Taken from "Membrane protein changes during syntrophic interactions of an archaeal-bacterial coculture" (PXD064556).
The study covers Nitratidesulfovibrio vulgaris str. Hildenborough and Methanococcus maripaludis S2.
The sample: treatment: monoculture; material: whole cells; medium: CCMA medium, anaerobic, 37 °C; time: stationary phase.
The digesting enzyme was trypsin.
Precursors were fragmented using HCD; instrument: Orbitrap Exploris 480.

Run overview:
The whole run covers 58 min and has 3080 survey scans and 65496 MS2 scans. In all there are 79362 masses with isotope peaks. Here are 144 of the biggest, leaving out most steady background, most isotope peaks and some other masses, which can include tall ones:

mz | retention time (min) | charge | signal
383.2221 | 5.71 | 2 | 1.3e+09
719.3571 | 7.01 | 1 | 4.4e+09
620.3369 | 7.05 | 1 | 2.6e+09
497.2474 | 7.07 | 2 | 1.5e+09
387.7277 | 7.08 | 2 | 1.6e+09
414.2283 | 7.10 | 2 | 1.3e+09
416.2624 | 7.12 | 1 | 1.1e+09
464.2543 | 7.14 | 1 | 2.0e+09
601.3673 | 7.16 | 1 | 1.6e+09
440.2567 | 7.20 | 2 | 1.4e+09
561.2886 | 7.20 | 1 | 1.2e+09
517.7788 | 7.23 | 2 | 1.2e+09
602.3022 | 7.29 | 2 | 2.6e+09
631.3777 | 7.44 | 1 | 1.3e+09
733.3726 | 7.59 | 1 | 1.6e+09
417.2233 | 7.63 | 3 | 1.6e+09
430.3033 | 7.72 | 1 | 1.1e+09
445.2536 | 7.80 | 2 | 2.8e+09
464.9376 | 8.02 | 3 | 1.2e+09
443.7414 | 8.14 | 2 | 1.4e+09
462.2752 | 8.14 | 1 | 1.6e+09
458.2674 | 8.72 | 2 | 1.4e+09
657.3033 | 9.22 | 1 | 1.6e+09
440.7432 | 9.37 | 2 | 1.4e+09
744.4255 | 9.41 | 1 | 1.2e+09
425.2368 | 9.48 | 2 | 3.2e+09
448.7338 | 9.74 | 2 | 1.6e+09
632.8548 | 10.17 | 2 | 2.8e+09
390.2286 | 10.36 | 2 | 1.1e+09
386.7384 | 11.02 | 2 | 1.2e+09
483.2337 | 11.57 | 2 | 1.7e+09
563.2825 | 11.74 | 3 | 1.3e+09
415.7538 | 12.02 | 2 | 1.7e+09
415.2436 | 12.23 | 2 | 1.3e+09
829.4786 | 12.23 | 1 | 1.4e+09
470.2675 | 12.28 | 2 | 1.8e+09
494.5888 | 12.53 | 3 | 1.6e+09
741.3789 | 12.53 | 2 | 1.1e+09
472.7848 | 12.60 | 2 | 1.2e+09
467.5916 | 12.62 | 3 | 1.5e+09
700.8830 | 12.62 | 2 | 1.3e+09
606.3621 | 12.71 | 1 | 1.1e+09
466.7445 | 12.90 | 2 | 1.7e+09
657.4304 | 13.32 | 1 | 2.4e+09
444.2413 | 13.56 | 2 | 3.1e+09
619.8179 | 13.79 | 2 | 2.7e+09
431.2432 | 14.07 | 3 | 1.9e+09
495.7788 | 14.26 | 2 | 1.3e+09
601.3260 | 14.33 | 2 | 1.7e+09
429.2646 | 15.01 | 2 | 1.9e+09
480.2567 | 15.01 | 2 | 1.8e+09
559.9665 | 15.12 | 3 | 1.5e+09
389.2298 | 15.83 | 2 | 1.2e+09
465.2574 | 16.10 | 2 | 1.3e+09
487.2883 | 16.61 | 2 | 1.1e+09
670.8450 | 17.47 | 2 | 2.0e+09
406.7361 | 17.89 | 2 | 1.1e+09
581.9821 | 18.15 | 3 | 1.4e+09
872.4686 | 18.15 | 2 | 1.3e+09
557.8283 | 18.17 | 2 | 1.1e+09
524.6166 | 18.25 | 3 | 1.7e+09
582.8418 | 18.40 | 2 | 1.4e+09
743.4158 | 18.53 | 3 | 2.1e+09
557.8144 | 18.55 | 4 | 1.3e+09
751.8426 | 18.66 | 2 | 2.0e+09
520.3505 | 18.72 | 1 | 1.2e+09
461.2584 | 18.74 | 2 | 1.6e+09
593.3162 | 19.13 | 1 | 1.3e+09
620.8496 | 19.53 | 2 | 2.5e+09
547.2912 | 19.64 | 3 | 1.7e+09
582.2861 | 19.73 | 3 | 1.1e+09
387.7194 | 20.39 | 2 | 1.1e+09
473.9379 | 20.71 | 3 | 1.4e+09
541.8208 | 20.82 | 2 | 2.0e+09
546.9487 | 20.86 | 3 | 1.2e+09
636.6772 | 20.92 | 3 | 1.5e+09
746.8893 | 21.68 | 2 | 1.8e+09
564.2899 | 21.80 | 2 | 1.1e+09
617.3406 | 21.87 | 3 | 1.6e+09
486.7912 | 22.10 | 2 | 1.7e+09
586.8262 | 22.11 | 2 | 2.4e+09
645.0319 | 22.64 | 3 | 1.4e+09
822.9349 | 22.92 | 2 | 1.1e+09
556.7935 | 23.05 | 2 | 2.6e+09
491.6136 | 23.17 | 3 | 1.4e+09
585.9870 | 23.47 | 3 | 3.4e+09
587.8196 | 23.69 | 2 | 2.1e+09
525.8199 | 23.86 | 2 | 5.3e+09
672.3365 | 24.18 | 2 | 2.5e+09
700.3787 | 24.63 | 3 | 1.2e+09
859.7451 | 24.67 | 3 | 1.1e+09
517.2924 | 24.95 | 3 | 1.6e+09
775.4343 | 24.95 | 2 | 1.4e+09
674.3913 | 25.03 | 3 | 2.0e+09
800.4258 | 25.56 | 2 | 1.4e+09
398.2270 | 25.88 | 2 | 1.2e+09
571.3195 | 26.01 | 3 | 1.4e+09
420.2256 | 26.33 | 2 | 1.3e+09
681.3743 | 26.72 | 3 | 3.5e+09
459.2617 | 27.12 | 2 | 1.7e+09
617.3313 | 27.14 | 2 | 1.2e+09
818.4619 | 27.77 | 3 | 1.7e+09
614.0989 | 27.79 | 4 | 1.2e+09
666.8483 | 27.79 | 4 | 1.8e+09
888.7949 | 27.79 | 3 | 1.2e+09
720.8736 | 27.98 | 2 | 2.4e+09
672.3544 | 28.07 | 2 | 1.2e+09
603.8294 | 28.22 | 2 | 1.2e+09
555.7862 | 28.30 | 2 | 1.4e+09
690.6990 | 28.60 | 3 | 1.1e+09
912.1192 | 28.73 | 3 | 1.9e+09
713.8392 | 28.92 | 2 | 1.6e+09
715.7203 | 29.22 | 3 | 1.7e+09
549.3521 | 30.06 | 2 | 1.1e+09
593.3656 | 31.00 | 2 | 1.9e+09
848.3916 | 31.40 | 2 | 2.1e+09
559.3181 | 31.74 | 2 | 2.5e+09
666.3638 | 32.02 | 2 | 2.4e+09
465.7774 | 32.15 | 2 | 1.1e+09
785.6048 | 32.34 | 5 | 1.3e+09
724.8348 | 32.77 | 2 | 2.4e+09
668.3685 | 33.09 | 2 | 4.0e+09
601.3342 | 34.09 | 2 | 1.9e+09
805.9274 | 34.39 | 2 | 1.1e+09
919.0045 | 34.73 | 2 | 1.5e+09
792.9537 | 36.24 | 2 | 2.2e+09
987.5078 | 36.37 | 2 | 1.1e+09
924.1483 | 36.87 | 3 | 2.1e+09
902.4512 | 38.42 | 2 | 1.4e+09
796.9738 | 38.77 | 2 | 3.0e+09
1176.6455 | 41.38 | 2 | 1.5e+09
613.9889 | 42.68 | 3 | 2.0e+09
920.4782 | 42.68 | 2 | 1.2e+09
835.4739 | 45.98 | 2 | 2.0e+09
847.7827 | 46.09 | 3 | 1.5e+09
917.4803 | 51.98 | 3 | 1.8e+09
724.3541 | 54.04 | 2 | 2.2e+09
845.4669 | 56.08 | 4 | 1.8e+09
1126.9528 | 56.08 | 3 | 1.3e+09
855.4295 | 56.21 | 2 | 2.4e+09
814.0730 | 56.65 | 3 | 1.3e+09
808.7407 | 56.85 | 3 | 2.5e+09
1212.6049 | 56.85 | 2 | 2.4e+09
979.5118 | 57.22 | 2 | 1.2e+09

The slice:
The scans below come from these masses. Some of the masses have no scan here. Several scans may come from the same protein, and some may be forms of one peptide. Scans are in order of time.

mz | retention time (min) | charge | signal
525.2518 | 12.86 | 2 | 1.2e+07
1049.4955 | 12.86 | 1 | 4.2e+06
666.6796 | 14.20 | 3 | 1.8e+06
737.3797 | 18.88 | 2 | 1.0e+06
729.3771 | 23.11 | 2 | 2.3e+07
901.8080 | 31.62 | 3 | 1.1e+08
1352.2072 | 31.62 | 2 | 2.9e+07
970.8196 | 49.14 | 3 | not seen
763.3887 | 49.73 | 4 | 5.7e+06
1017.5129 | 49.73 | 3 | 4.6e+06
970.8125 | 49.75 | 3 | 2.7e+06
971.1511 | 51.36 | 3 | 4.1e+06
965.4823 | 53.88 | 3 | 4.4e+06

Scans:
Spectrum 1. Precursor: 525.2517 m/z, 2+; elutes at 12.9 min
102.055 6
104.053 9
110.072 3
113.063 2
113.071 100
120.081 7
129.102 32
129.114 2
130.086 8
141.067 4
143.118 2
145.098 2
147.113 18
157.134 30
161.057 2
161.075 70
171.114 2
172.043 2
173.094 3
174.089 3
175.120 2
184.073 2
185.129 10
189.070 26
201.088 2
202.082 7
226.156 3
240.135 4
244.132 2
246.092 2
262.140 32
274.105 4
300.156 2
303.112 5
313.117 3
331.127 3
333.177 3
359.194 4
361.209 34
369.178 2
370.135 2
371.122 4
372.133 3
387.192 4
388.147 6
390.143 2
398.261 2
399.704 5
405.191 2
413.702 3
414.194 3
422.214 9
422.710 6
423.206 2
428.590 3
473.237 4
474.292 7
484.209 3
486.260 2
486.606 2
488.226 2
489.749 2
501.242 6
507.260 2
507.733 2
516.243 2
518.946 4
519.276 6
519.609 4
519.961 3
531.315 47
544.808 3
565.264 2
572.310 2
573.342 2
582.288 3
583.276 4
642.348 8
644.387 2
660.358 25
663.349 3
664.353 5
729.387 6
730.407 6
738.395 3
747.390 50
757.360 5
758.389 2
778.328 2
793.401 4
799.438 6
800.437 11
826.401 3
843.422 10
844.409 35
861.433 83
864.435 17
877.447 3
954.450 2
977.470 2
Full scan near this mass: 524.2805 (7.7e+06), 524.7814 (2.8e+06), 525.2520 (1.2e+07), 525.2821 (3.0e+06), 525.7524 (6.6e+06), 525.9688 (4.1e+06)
Marked peaks:
102.055: imm. E
104.053: imm. M
129.102: y1-H2O
130.086: y1-NH3
143.118: internal-GI-CO
147.113: y1
161.075: a2
171.114: internal-GI
174.089: internal-NS-CO
184.073: internal-NS-H2O
189.070: b2
202.082: internal-NS
244.132: y2-H2O
246.092: internal-MN
262.140: y2
274.105: internal-SEG
300.156: internal-EGI
303.112: b3
313.117: internal-NSE-H2O
331.127: internal-NSE
361.209: y3
372.133: b4-H2O
388.147: internal-NSEG
390.143: b4
422.214: y8-H2O++
422.710: y8-NH3++
474.292: y4
488.226: y9-NH3++
516.243: parent-H2O++
531.315: y5
642.348: y6-H2O
660.358: y6
747.390: y7
843.422: y8-H2O
844.409: y8-NH3
861.433: y8
Ranking:
  GMNSEGIVDK: 0.99

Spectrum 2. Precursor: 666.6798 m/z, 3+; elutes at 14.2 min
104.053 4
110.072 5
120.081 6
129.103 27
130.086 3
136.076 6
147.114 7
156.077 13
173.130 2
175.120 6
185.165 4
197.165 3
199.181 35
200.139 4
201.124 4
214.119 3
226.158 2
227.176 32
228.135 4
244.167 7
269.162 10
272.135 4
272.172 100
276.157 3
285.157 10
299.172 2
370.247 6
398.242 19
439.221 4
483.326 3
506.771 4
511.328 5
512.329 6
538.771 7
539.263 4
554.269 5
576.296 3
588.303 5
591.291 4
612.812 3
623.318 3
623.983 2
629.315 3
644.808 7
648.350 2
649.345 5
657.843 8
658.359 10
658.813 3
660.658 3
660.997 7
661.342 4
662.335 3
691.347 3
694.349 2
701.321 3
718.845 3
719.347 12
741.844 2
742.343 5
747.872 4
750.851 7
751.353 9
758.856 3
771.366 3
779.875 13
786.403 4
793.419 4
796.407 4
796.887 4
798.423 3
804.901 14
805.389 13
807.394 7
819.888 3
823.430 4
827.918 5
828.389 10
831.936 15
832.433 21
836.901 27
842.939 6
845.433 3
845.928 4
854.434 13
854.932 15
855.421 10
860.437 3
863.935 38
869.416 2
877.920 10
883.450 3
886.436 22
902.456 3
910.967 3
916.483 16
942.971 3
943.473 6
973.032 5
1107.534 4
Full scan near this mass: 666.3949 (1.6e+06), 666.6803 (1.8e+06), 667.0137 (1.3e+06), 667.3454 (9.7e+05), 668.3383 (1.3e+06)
Marked peaks:
104.053: imm. M
175.120: y1
199.181: a2
214.119: internal-VN
227.176: b2
272.135: internal-RD
272.172: y2
506.771: y8-CH4SO++
538.771: y8++
591.291: y15+++
612.812: y10-CH4SO++
644.808: y10++
660.997: parent-NH3+++
694.349: y11++
751.353: y12++
771.366: y13-NH3++
779.875: y13++
804.901: y14-CH4SO++
828.389: y14-NH3++
836.901: y14++
854.434: y15-CH4SO++
854.932: b15-H2O++
855.421: b15-NH3++
863.935: b15++
877.920: y15-NH3++
886.436: y15++
942.971: y16++
943.473: y16++ 13C
Ranking:
  ILVNGNVPDTEM[+15.9949]RRDPR: 0.99

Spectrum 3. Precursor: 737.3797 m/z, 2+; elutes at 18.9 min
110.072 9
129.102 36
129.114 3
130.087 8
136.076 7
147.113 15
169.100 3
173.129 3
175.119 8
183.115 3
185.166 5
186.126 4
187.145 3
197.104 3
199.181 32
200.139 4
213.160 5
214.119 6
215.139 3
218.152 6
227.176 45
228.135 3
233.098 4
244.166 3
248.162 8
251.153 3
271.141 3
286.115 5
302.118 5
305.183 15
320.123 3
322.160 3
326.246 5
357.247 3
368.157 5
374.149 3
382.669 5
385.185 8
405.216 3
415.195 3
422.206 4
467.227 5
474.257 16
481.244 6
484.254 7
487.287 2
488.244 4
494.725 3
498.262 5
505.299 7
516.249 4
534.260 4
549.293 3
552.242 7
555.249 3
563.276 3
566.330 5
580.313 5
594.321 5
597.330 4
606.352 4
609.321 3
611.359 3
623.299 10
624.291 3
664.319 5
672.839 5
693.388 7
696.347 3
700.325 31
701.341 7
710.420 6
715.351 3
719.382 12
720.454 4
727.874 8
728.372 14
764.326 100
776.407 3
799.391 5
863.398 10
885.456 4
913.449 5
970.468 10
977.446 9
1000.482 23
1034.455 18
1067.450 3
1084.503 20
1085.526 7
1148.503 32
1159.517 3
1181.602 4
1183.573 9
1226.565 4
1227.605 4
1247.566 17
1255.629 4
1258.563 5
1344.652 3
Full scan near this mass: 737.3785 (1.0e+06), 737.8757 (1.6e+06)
Relative to scan 2, this peptide measures about 524.27 Da lighter. Shared peaks include scan 2's b2 and y1. Shifted by that mass, divided by the ion's charge: scan 2's y10++ to 382.669 (y6++ here), y15++ to 624.291 (y11++ here).
Marked peaks:
129.114: imm. R
175.119: y1
199.181: a2
227.176: b2
271.141: internal-VNG
286.115: internal-NGN
322.160: y2
326.246: b3
374.149: y6-NH3++
382.669: y6++
385.185: internal-VNGN
488.244: y4-CH4SO
552.242: y4
594.321: b6-NH3
611.359: b6
624.291: y11++
693.388: b7-NH3
700.325: y6-CH4SO
710.420: b7
728.372: parent-H2O++
764.326: y6
799.391: y7-CH4SO
863.398: y7
970.468: y9-CH4SO
977.446: y8
1034.455: y9
1084.503: y10-CH4SO
1148.503: y10
1183.573: y11-CH4SO
1247.566: y11
Ranking:
  ILVNGNVPDTEM[+15.9949]R: 0.90

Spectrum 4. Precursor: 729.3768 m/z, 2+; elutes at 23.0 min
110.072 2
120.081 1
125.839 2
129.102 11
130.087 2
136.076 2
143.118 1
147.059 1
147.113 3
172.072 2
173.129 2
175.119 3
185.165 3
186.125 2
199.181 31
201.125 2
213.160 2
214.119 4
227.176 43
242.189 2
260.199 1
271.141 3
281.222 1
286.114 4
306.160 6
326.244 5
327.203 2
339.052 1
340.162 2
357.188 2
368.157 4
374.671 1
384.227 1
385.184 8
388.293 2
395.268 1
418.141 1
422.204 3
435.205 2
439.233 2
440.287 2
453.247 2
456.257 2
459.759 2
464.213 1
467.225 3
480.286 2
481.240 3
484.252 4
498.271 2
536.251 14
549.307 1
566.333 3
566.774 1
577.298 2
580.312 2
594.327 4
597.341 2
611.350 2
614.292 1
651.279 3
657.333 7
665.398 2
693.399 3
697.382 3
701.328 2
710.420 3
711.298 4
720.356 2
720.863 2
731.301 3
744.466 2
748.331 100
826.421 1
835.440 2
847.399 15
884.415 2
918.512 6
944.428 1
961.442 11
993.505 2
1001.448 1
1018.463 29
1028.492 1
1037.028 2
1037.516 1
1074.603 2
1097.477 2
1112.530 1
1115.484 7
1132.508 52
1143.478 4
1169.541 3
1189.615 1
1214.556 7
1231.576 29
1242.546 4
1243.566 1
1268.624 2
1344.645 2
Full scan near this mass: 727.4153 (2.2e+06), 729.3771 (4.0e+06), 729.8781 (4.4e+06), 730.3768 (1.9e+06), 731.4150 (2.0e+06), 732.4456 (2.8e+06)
Compared with scan 3, this peptide measures about 16.01 Da lighter. The peaks in common include that scan's b2, b3, b6, b7 and y1. Moved by the same mass, divided by the ion's charge: that scan's y2 to 306.160, y6 to 748.331, y6++ to 374.671, y7 to 847.399, y8 to 961.442.
Marked peaks:
172.072: internal-NG
175.119: y1
185.165: internal-LV-CO
186.125: internal-VN-CO
199.181: a2
213.160: internal-LV
214.119: internal-VN
227.176: b2
271.141: internal-VNG
286.114: internal-NGN
306.160: y2
326.244: b3
327.203: internal-LVN
374.671: y6++
384.227: internal-LVNG
385.184: internal-VNGN
435.205: y3
440.287: b4
480.286: b5-NH3
536.251: y4
594.327: b6-NH3
611.350: b6
651.279: y5
693.399: b7-NH3
710.420: b7
720.863: parent-NH3++
731.301: y6-NH3
748.331: y6
847.399: y7
961.442: y8
1018.463: y9
1115.484: y10-NH3
1132.508: y10
1214.556: y11-NH3
1231.576: y11
Ranking:
  ILVNGNVPDTEMR: 0.99

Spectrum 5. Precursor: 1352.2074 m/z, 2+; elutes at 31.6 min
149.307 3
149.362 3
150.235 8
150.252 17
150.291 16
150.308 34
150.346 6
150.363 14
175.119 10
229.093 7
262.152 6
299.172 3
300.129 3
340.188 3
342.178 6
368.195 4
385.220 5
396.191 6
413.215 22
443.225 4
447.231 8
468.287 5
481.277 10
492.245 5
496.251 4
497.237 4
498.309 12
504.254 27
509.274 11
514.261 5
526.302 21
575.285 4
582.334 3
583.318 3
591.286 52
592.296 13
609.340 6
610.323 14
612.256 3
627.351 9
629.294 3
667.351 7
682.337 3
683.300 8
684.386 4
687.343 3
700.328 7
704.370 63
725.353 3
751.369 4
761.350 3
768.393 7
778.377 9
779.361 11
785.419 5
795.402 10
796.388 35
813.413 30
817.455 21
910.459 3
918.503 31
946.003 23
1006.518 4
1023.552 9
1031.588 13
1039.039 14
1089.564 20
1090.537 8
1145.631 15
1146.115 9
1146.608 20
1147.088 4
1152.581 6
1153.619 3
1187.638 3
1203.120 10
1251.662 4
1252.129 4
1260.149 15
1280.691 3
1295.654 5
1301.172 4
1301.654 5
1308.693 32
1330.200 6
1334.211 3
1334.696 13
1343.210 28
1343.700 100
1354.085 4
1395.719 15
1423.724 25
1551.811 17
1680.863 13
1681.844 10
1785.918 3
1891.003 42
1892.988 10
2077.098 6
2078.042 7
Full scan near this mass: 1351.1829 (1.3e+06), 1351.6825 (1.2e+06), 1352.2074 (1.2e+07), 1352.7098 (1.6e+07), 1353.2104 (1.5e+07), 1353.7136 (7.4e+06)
Marked peaks:
175.119: y1
229.093: internal-NN
262.152: y2
299.172: b3
300.129: internal-ANN
340.188: internal-EPI
342.178: internal-NNL
385.220: a4
396.191: b4-NH3
413.215: b4
443.225: internal-NNLT
447.231: y4
468.287: internal-PIEK
492.245: internal-YNLT
498.309: a5
504.254: y5
509.274: b5-NH3
526.302: b5
591.286: y6
609.340: b6-H2O
610.323: b6-NH3
627.351: b6
667.351: b7-NH3
687.343: y7-NH3
704.370: y7
785.419: a8
795.402: b8-H2O
796.388: b8-NH3
813.413: b8
817.455: y8
910.459: b9
918.503: y9
946.003: y17++
1006.518: b10-NH3
1023.552: b10
1031.588: y10
1039.039: y19++
1089.564: y20++
1145.631: y11
1146.115: y21++
1146.608: y21++ 13C
1152.581: b11
1203.120: y22++
1260.149: y23++
1280.691: b12
1295.654: y24++
1308.693: y12
1343.210: parent-H2O++
1343.700: parent-NH3++
1395.719: b13
1423.724: y13
1551.811: y14
1680.863: y15
1785.918: b16
1891.003: y17
Ranking:
  LANNLTGEPIEKDYNLTILSGGQSR: 0.99

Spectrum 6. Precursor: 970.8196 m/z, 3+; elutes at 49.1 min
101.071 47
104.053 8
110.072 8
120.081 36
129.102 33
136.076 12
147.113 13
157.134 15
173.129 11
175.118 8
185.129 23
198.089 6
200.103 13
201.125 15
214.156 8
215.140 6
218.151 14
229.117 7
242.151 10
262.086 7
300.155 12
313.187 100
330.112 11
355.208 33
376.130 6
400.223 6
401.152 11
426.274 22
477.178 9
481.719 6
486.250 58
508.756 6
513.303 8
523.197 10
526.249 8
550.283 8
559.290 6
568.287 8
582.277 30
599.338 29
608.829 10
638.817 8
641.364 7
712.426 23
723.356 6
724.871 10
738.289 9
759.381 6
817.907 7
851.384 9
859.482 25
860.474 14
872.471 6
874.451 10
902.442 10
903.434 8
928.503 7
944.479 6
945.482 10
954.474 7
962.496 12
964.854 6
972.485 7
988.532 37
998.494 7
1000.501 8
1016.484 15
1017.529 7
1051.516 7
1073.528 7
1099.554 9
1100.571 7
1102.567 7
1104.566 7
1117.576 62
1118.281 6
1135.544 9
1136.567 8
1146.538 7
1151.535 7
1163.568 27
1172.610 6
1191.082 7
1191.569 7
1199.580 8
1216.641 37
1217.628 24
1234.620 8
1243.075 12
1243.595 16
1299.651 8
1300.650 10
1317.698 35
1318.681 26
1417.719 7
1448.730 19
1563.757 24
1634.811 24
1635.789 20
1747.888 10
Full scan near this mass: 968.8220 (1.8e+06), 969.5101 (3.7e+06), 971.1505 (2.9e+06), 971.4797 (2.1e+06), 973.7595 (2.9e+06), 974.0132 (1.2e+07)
Marked peaks:
101.071: imm. Q
104.053: imm. M
110.072: imm. H
120.081: imm. F
129.102: y1-H2O
147.113: y1
157.134: a2
185.129: b2
200.103: internal-AQ
201.125: y2-NH3
214.156: internal-QL-CO
218.151: y2
229.117: internal-VE
242.151: internal-QL
262.086: internal-NM[+15.9949]
300.155: internal-LAD
313.187: b3
355.208: y3
376.130: internal-NM[+15.9949]N
400.223: internal-AQLS
426.274: b4
477.178: internal-SQNM[+15.9949]
486.250: y4
513.303: b5
523.197: internal-NM[+15.9949]NF
550.283: y9-H2O++
559.290: y9++
599.338: y5
608.829: y10++
641.364: b6
712.426: y6
724.871: y12++
817.907: y14++
859.482: y7
874.451: y15++
902.442: b8
988.532: y8
1016.484: b9
1099.554: y9-H2O
1117.576: y9
1135.544: y19++
1146.538: b10-NH3
1163.568: b10
1199.580: y20++
1216.641: y10
1243.075: y21++
1300.650: y11-NH3
1317.698: y11
1448.730: y12
1563.757: y13
1634.811: y14
1747.888: y15
Ranking:
  IAQLSQNM[+15.9949]NFLADMTVEEFLIMHAK: 0.99

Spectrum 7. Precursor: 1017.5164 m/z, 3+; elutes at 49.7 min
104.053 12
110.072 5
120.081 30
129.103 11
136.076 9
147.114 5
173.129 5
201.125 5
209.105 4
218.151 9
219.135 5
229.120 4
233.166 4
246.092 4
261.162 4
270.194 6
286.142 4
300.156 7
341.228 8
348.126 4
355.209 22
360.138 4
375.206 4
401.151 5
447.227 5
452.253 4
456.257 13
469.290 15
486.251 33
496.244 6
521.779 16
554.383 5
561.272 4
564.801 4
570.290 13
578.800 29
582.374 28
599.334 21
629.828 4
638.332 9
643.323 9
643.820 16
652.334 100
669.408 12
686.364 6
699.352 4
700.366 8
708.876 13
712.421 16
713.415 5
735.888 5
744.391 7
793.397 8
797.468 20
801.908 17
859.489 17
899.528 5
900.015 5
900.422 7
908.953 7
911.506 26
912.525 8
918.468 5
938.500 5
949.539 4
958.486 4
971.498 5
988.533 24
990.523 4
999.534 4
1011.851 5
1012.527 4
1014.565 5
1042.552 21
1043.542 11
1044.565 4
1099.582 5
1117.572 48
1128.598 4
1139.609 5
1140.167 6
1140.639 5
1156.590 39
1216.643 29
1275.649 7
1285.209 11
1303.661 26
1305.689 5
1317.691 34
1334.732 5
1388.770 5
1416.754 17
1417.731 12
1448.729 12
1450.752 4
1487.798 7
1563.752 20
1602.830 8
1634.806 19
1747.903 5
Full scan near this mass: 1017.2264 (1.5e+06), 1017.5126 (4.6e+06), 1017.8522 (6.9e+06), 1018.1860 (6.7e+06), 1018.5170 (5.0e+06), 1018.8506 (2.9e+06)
Relative to scan 6, this peptide measures about 140.09 Da heavier. Recurring here: scan 6's y7, y8, y9, y10, y11, y12, y13 and y14. Moved by the same mass: that scan's b8 to 1042.552 (b9 here), b9 to 1156.590 (b10 here), b10 to 1303.661 (b11 here).
Marked peaks:
104.053: imm. M
110.072: imm. H
120.081: imm. F
129.103: y1-H2O
147.114: y1
201.125: y2-NH3
209.105: internal-HA
218.151: y2
229.120: internal-VE
233.166: internal-FL-CO
246.092: internal-NM
261.162: internal-FL
270.194: b2
300.156: internal-LAD
341.228: b3
348.126: internal-DMT
355.209: y3
360.138: internal-NMN
375.206: internal-NFL
447.227: internal-FLAD
456.257: b8++
469.290: b4
486.251: y4
521.779: b9++
554.383: a5
570.290: b10-NH3++
578.800: b10++
582.374: b5
599.334: y5
643.323: b11-H2O++
643.820: b11-NH3++
652.334: b11++
669.408: b6
700.366: b12-NH3++
708.876: b12++
712.421: y6
735.888: b13-NH3++
744.391: b13++
793.397: b14-NH3++
797.468: b7
801.908: b14++
859.489: y7
908.953: b16-H2O++
911.506: b8
958.486: b17-H2O++
971.498: y8-NH3
988.533: y8
1011.851: parent-NH3+++
1042.552: b9
1117.572: y9
1128.598: a10
1156.590: b10
1216.643: y10
1303.661: b11
1317.691: y11
1416.754: b12
1448.729: y12
1487.798: b13
1563.752: y13
1634.806: y14
Ranking:
  RIAQLSQNMNFLADMTVEEFLIMHAK: 0.99

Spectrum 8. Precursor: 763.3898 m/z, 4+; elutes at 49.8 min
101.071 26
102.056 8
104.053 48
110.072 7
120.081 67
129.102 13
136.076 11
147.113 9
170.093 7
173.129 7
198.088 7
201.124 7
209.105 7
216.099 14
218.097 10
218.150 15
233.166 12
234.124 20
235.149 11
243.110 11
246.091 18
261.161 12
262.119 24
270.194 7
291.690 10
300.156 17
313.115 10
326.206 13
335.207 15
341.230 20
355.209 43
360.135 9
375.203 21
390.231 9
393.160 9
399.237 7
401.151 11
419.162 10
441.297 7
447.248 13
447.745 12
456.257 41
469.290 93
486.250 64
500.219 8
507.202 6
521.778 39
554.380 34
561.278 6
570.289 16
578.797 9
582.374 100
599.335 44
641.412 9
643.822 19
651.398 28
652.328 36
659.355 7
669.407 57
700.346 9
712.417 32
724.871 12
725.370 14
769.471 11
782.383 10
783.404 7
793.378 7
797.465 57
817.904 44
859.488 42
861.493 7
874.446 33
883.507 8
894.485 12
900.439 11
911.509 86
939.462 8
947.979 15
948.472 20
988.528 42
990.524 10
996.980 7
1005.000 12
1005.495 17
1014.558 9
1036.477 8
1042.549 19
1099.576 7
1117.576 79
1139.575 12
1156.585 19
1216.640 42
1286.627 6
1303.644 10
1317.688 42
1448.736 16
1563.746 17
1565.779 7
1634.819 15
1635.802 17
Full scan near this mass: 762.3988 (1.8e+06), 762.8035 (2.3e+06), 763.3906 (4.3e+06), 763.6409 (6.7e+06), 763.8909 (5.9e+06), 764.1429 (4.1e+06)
Same neutral mass as scan 7, in a different charge state and at about the same time. The peaks in common include scan 7's y6, y7, y8, y9, y10, y11, y12 and y13.
Marked peaks:
101.071: imm. Q
102.056: imm. E
104.053: imm. M
110.072: imm. H
120.081: imm. F
129.102: y1-H2O
147.113: y1
198.088: internal-SQ-H2O
201.124: y2-NH3
209.105: internal-HA
216.099: internal-SQ
218.097: internal-NM-CO
218.150: y2
233.166: internal-FL-CO
234.124: internal-NF-CO
235.149: b4++
243.110: internal-QN
246.091: internal-NM
261.161: internal-FL
262.119: internal-NF
270.194: b2
291.690: b5++
300.156: internal-LAD
326.206: b6-H2O++
335.207: b6++
341.230: b3
355.209: y3
360.135: internal-NMN
375.203: internal-NFL
390.231: b7-H2O++
393.160: internal-MNF
399.237: b7++
419.162: internal-ADMT
441.297: a4
447.248: b8-H2O++
447.745: b8-NH3++
456.257: b8++
469.290: b4
486.250: y4
507.202: internal-NMNF
521.778: b9++
554.380: a5
570.289: b10-NH3++
578.797: b10++
582.374: b5
599.335: y5
641.412: a6
643.822: b11-NH3++
651.398: b6-H2O
652.328: b11++
659.355: y11++
669.407: b6
712.417: y6
724.871: y12++
725.370: y12++ 13C
769.471: a7
782.383: y13++
797.465: b7
817.904: y14++
859.488: y7
874.446: y15++
883.507: a8
894.485: b8-NH3
911.509: b8
939.462: y16-NH3++
947.979: y16++
948.472: y16++ 13C
988.528: y8
1005.000: y17++
1005.495: y17++ 13C
1014.558: a9
1042.549: b9
1099.576: y9-H2O
1117.576: y9
1139.575: b10-NH3
1156.585: b10
1216.640: y10
1286.627: b11-NH3
1317.688: y11
1448.736: y12
1563.746: y13
Ranking:
  RIAQLSQNMNFLADMTVEEFLIMHAK: 0.99

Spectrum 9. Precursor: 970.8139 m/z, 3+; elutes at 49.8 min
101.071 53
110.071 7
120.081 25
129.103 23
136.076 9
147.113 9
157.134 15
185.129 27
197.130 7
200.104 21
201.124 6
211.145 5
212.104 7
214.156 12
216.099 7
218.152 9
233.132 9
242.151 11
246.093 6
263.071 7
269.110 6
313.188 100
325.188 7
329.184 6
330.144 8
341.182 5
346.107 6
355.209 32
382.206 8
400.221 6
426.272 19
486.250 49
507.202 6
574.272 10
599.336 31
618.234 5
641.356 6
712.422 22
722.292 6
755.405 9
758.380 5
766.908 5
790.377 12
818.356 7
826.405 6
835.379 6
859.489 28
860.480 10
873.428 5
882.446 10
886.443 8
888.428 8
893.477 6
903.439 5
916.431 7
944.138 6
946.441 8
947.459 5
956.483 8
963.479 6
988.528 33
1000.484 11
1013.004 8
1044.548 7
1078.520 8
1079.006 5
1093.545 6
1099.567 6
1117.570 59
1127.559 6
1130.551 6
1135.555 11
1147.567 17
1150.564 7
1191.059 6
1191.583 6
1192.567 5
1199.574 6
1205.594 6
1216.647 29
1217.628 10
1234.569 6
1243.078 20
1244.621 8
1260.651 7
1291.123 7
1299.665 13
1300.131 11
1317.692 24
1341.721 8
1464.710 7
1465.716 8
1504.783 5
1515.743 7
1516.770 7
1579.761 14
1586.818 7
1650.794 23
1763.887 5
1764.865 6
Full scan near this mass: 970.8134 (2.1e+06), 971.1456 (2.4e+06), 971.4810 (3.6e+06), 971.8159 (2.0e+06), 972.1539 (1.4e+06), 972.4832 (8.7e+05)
The same precursor as scan 6. A modification may sit on another residue here, which would move the fragments between the two sites. Shared peaks include scan 6's y7, y8, y9, y10, y11, y19++, y20++ and y21++.
Marked peaks:
101.071: imm. Q
110.071: imm. H
120.081: imm. F
129.103: y1-H2O
147.113: y1
157.134: a2
185.129: b2
200.104: internal-AQ
201.124: y2-NH3
214.156: internal-QL-CO
216.099: internal-SQ
218.152: y2
242.151: internal-QL
246.093: internal-NM
263.071: internal-DM[+15.9949]
269.110: internal-MH
313.188: b3
329.184: internal-QLS
330.144: internal-SQN
355.209: y3
400.221: internal-AQLS
426.272: b4
486.250: y4
507.202: internal-NMNF
599.336: y5
641.356: b6
712.422: y6
755.405: b7
758.380: y13-CH4SO++
790.377: y13++
859.489: y7
873.428: y15-H2O++
882.446: y15++
886.443: b8
947.459: y16-NH3++
988.528: y8
1000.484: b9
1013.004: y17++
1078.520: y18++
1099.567: y9-H2O
1117.570: y9
1130.551: b10-NH3
1135.555: y19++
1147.567: b10
1191.059: y20-NH3++
1199.574: y20++
1216.647: y10
1234.569: y21-NH3++
1243.078: y21++
1260.651: b11
1291.123: y22-NH3++
1299.665: y11-H2O
1317.692: y11
1464.710: y12
1465.716: y12 13C
1579.761: y13
1650.794: y14
1763.887: y15
Ranking:
  IAQLSQNMNFLADM[+15.9949]TVEEFLIMHAK: 0.99

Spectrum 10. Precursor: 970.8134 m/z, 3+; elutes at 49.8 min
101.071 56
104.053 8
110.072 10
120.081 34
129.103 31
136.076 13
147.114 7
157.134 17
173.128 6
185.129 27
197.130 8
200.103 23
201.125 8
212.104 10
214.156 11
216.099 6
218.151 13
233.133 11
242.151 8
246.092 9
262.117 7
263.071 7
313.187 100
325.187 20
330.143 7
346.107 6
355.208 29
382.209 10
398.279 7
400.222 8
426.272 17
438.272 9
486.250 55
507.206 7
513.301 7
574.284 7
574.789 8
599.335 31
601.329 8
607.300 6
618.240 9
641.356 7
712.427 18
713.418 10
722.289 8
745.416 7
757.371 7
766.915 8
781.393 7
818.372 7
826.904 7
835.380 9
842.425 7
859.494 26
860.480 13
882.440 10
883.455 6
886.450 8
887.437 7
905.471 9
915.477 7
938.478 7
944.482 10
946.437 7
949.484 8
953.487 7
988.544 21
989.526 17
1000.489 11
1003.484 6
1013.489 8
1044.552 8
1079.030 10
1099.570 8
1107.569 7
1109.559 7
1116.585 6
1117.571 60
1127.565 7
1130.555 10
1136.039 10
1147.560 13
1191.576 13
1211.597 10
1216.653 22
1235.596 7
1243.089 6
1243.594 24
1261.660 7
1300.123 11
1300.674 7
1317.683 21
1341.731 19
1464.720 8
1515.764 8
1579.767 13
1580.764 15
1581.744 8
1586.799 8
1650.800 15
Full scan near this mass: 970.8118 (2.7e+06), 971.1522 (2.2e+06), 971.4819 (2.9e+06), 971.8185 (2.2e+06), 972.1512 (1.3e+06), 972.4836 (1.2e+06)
Same precursor as scan 9 and at about the same time. The peaks in common include scan 9's y9, y10, y11, y12, y13, y14, y15++ and y21++.
Marked peaks:
101.071: imm. Q
104.053: imm. M
110.072: imm. H
120.081: imm. F
129.103: y1-H2O
147.114: y1
157.134: a2
185.129: b2
200.103: internal-AQ
201.125: y2-NH3
214.156: internal-QL-CO
216.099: internal-SQ
218.151: y2
242.151: internal-QL
246.092: internal-NM
262.117: internal-NF
263.071: internal-DM[+15.9949]
313.187: b3
330.143: internal-SQN
355.208: y3
398.279: a4
400.222: internal-AQLS
426.272: b4
486.250: y4
507.206: internal-NMNF
513.301: b5
599.335: y5
641.356: b6
712.427: y6
859.494: y7
882.440: y15++
886.450: b8
949.484: parent-CH4SO+++
988.544: y8
1000.489: b9
1099.570: y9-H2O
1117.571: y9
1147.560: b10
1216.653: y10
1243.089: y21++
1243.594: b11-NH3
1300.674: y11-NH3
1317.683: y11
1464.720: y12
1515.764: y13-CH4SO
1579.767: y13
1580.764: y13 13C
1586.799: y14-CH4SO
1650.800: y14
Ranking:
  IAQLSQNMNFLADM[+15.9949]TVEEFLIMHAK: 0.99

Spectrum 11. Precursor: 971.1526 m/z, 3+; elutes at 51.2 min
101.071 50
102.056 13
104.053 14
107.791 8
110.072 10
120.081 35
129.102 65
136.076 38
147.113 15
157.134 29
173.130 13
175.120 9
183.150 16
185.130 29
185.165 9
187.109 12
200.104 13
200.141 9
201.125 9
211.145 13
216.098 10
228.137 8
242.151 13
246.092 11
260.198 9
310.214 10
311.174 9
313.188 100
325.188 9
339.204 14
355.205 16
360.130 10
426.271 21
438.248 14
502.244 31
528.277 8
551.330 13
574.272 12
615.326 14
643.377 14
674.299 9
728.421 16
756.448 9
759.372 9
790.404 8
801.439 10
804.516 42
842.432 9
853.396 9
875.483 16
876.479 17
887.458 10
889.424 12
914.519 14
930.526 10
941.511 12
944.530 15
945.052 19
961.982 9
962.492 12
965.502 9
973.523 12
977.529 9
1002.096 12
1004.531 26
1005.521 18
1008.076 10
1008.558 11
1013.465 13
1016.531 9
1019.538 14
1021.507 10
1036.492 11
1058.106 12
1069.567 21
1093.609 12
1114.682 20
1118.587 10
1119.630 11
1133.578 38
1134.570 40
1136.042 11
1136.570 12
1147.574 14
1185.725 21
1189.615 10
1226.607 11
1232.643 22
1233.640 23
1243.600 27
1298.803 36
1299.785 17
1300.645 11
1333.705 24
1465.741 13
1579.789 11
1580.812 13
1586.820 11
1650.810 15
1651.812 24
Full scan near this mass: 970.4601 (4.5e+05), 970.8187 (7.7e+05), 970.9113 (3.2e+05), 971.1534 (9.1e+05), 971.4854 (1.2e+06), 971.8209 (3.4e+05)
Marked peaks:
101.071: imm. Q
102.056: imm. E
104.053: imm. M
110.072: imm. H
120.081: imm. F
129.102: y1-H2O
147.113: y1
157.134: a2
185.130: b2
200.141: y2-H2O
201.125: y2-NH3
313.188: b3
355.205: y3
426.271: b4
438.248: y7++
502.244: y4
551.330: y5-CH4SO
615.326: y5
728.421: y6
875.483: y7
876.479: y7 13C
1004.531: y8
1133.578: y9
1147.574: b10
1232.643: y10
1233.640: y10 13C
1243.600: b11-NH3
1333.705: y11
1579.789: y13
1650.810: y14
1651.812: y14 13C
Ranking:
  IAQLSQNMNFLADMTVEEFLIM[+15.9949]HAK at M+1: 0.65
  IAQLSQNMN[+0.9840]FLADMTVEEFLIM[+15.9949]HAK: 0.15
  IAQLSQN[+0.9840]MNFLADMTVEEFLIM[+15.9949]HAK: 0.10
  IAQLSQNMNFLADMTVEEFLIMH[+15.9949]AK at M+1: 0.05

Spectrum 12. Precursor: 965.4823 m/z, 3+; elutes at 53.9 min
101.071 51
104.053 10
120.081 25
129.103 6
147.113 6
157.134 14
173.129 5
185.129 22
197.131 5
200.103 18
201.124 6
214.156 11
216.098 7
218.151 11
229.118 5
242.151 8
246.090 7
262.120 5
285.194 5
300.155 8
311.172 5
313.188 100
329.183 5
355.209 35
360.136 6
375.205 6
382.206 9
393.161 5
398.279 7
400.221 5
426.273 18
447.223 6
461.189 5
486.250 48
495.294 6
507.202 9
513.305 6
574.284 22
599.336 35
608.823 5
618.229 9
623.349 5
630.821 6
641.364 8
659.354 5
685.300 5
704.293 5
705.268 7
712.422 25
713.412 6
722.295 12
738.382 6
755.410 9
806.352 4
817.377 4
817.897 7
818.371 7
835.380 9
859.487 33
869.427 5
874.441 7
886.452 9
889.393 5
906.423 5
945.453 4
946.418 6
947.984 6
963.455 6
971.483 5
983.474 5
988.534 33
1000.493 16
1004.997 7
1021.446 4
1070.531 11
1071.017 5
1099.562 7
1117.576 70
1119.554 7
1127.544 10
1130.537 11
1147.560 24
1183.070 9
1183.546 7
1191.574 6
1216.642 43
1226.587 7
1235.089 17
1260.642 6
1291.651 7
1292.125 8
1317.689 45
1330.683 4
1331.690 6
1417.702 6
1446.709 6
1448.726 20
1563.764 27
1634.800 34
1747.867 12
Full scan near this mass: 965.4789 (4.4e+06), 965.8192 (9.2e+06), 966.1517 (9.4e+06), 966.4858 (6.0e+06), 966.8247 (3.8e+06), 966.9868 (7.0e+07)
Relative to scan 10, the neutral mass is about 15.99 Da lighter. Shared peaks include scan 10's y4, y5, y6, y7, y8, y9, y10 and y11. Moved by the same mass, divided by the ion's charge: scan 10's y12 to 1448.726, y13 to 1563.764, y14 to 1634.800, y15++ to 874.441, y21++ to 1235.089.
Marked peaks:
101.071: imm. Q
104.053: imm. M
120.081: imm. F
129.103: y1-H2O
147.113: y1
157.134: a2
185.129: b2
200.103: internal-AQ
201.124: y2-NH3
214.156: internal-QL-CO
216.098: internal-SQ
218.151: y2
229.118: internal-VE
242.151: internal-QL
246.090: internal-NM
262.120: internal-NF
285.194: a3
300.155: internal-LAD
311.172: internal-QLS-H2O
313.188: b3
329.183: internal-QLS
355.209: y3
360.136: internal-NMN
375.205: internal-NFL
393.161: internal-MNF
398.279: a4
400.221: internal-AQLS
426.273: b4
447.223: internal-FLAD
486.250: y4
495.294: b5-H2O
507.202: internal-NMNF
513.305: b5
599.336: y5
608.823: y10++
623.349: b6-H2O
641.364: b6
659.354: y11++
712.422: y6
738.382: b7-NH3
755.410: b7
817.897: y14++
859.487: y7
869.427: b8-NH3
874.441: y15++
886.452: b8
947.984: y16++
983.474: b9-NH3
988.534: y8
1000.493: b9
1004.997: y17++
1070.531: y18++
1099.562: y9-H2O
1117.576: y9
1127.544: y19++
1130.537: b10-NH3
1147.560: b10
1183.070: y20-NH3++
1191.574: y20++
1216.642: y10
1226.587: y21-NH3++
1235.089: y21++
1260.642: b11
1317.689: y11
1331.690: b12
1446.709: b13
1448.726: y12
1563.764: y13
1634.800: y14
1747.867: y15
Ranking:
  IAQLSQNMNFLADMTVEEFLIMHAK: 0.99

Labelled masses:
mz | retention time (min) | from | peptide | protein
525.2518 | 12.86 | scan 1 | GMNSEGIVDK | ABC transporter ATPase subunit (Q6M0J8)
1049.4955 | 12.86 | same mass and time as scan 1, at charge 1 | GMNSEGIVDK | ABC transporter ATPase subunit (Q6M0J8)
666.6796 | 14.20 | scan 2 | ILVNGNVPDTEM[+15.9949]RRDPR | ABC transporter ATPase subunit (Q6M0J8)
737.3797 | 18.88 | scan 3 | ILVNGNVPDTEM[+15.9949]R | ABC transporter ATPase subunit (Q6M0J8)
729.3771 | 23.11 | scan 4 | ILVNGNVPDTEMR | ABC transporter ATPase subunit (Q6M0J8)
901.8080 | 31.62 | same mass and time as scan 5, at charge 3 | LANNLTGEPIEKDYNLTILSGGQSR | ABC transporter ATPase subunit (Q6M0J8)
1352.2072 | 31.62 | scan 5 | LANNLTGEPIEKDYNLTILSGGQSR | ABC transporter ATPase subunit (Q6M0J8)
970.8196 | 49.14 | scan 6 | IAQLSQNM[+15.9949]NFLADMTVEEFLIMHAK | ABC transporter ATPase subunit (Q6M0J8)
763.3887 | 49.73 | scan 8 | RIAQLSQNMNFLADMTVEEFLIMHAK | ABC transporter ATPase subunit (Q6M0J8)
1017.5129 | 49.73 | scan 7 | RIAQLSQNMNFLADMTVEEFLIMHAK | ABC transporter ATPase subunit (Q6M0J8)
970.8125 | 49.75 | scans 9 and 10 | IAQLSQNMNFLADM[+15.9949]TVEEFLIMHAK | ABC transporter ATPase subunit (Q6M0J8)
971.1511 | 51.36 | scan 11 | IAQLSQNMNFLADMTVEEFLIM[+15.9949]HAK at M+1 (modification uncertain) | ABC transporter ATPase subunit (Q6M0J8)
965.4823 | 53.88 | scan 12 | IAQLSQNMNFLADMTVEEFLIMHAK | ABC transporter ATPase subunit (Q6M0J8)

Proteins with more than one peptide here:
- Scans 1, 2, 3, 4, 5, 6, 7, 8, 9, 10, 11 and 12: 6 peptides of ABC transporter ATPase subunit (MMP0272, Q6M0J8). These scans cover residues 63-79, 82-107, 110-119 and 123-147 of its 263 residues.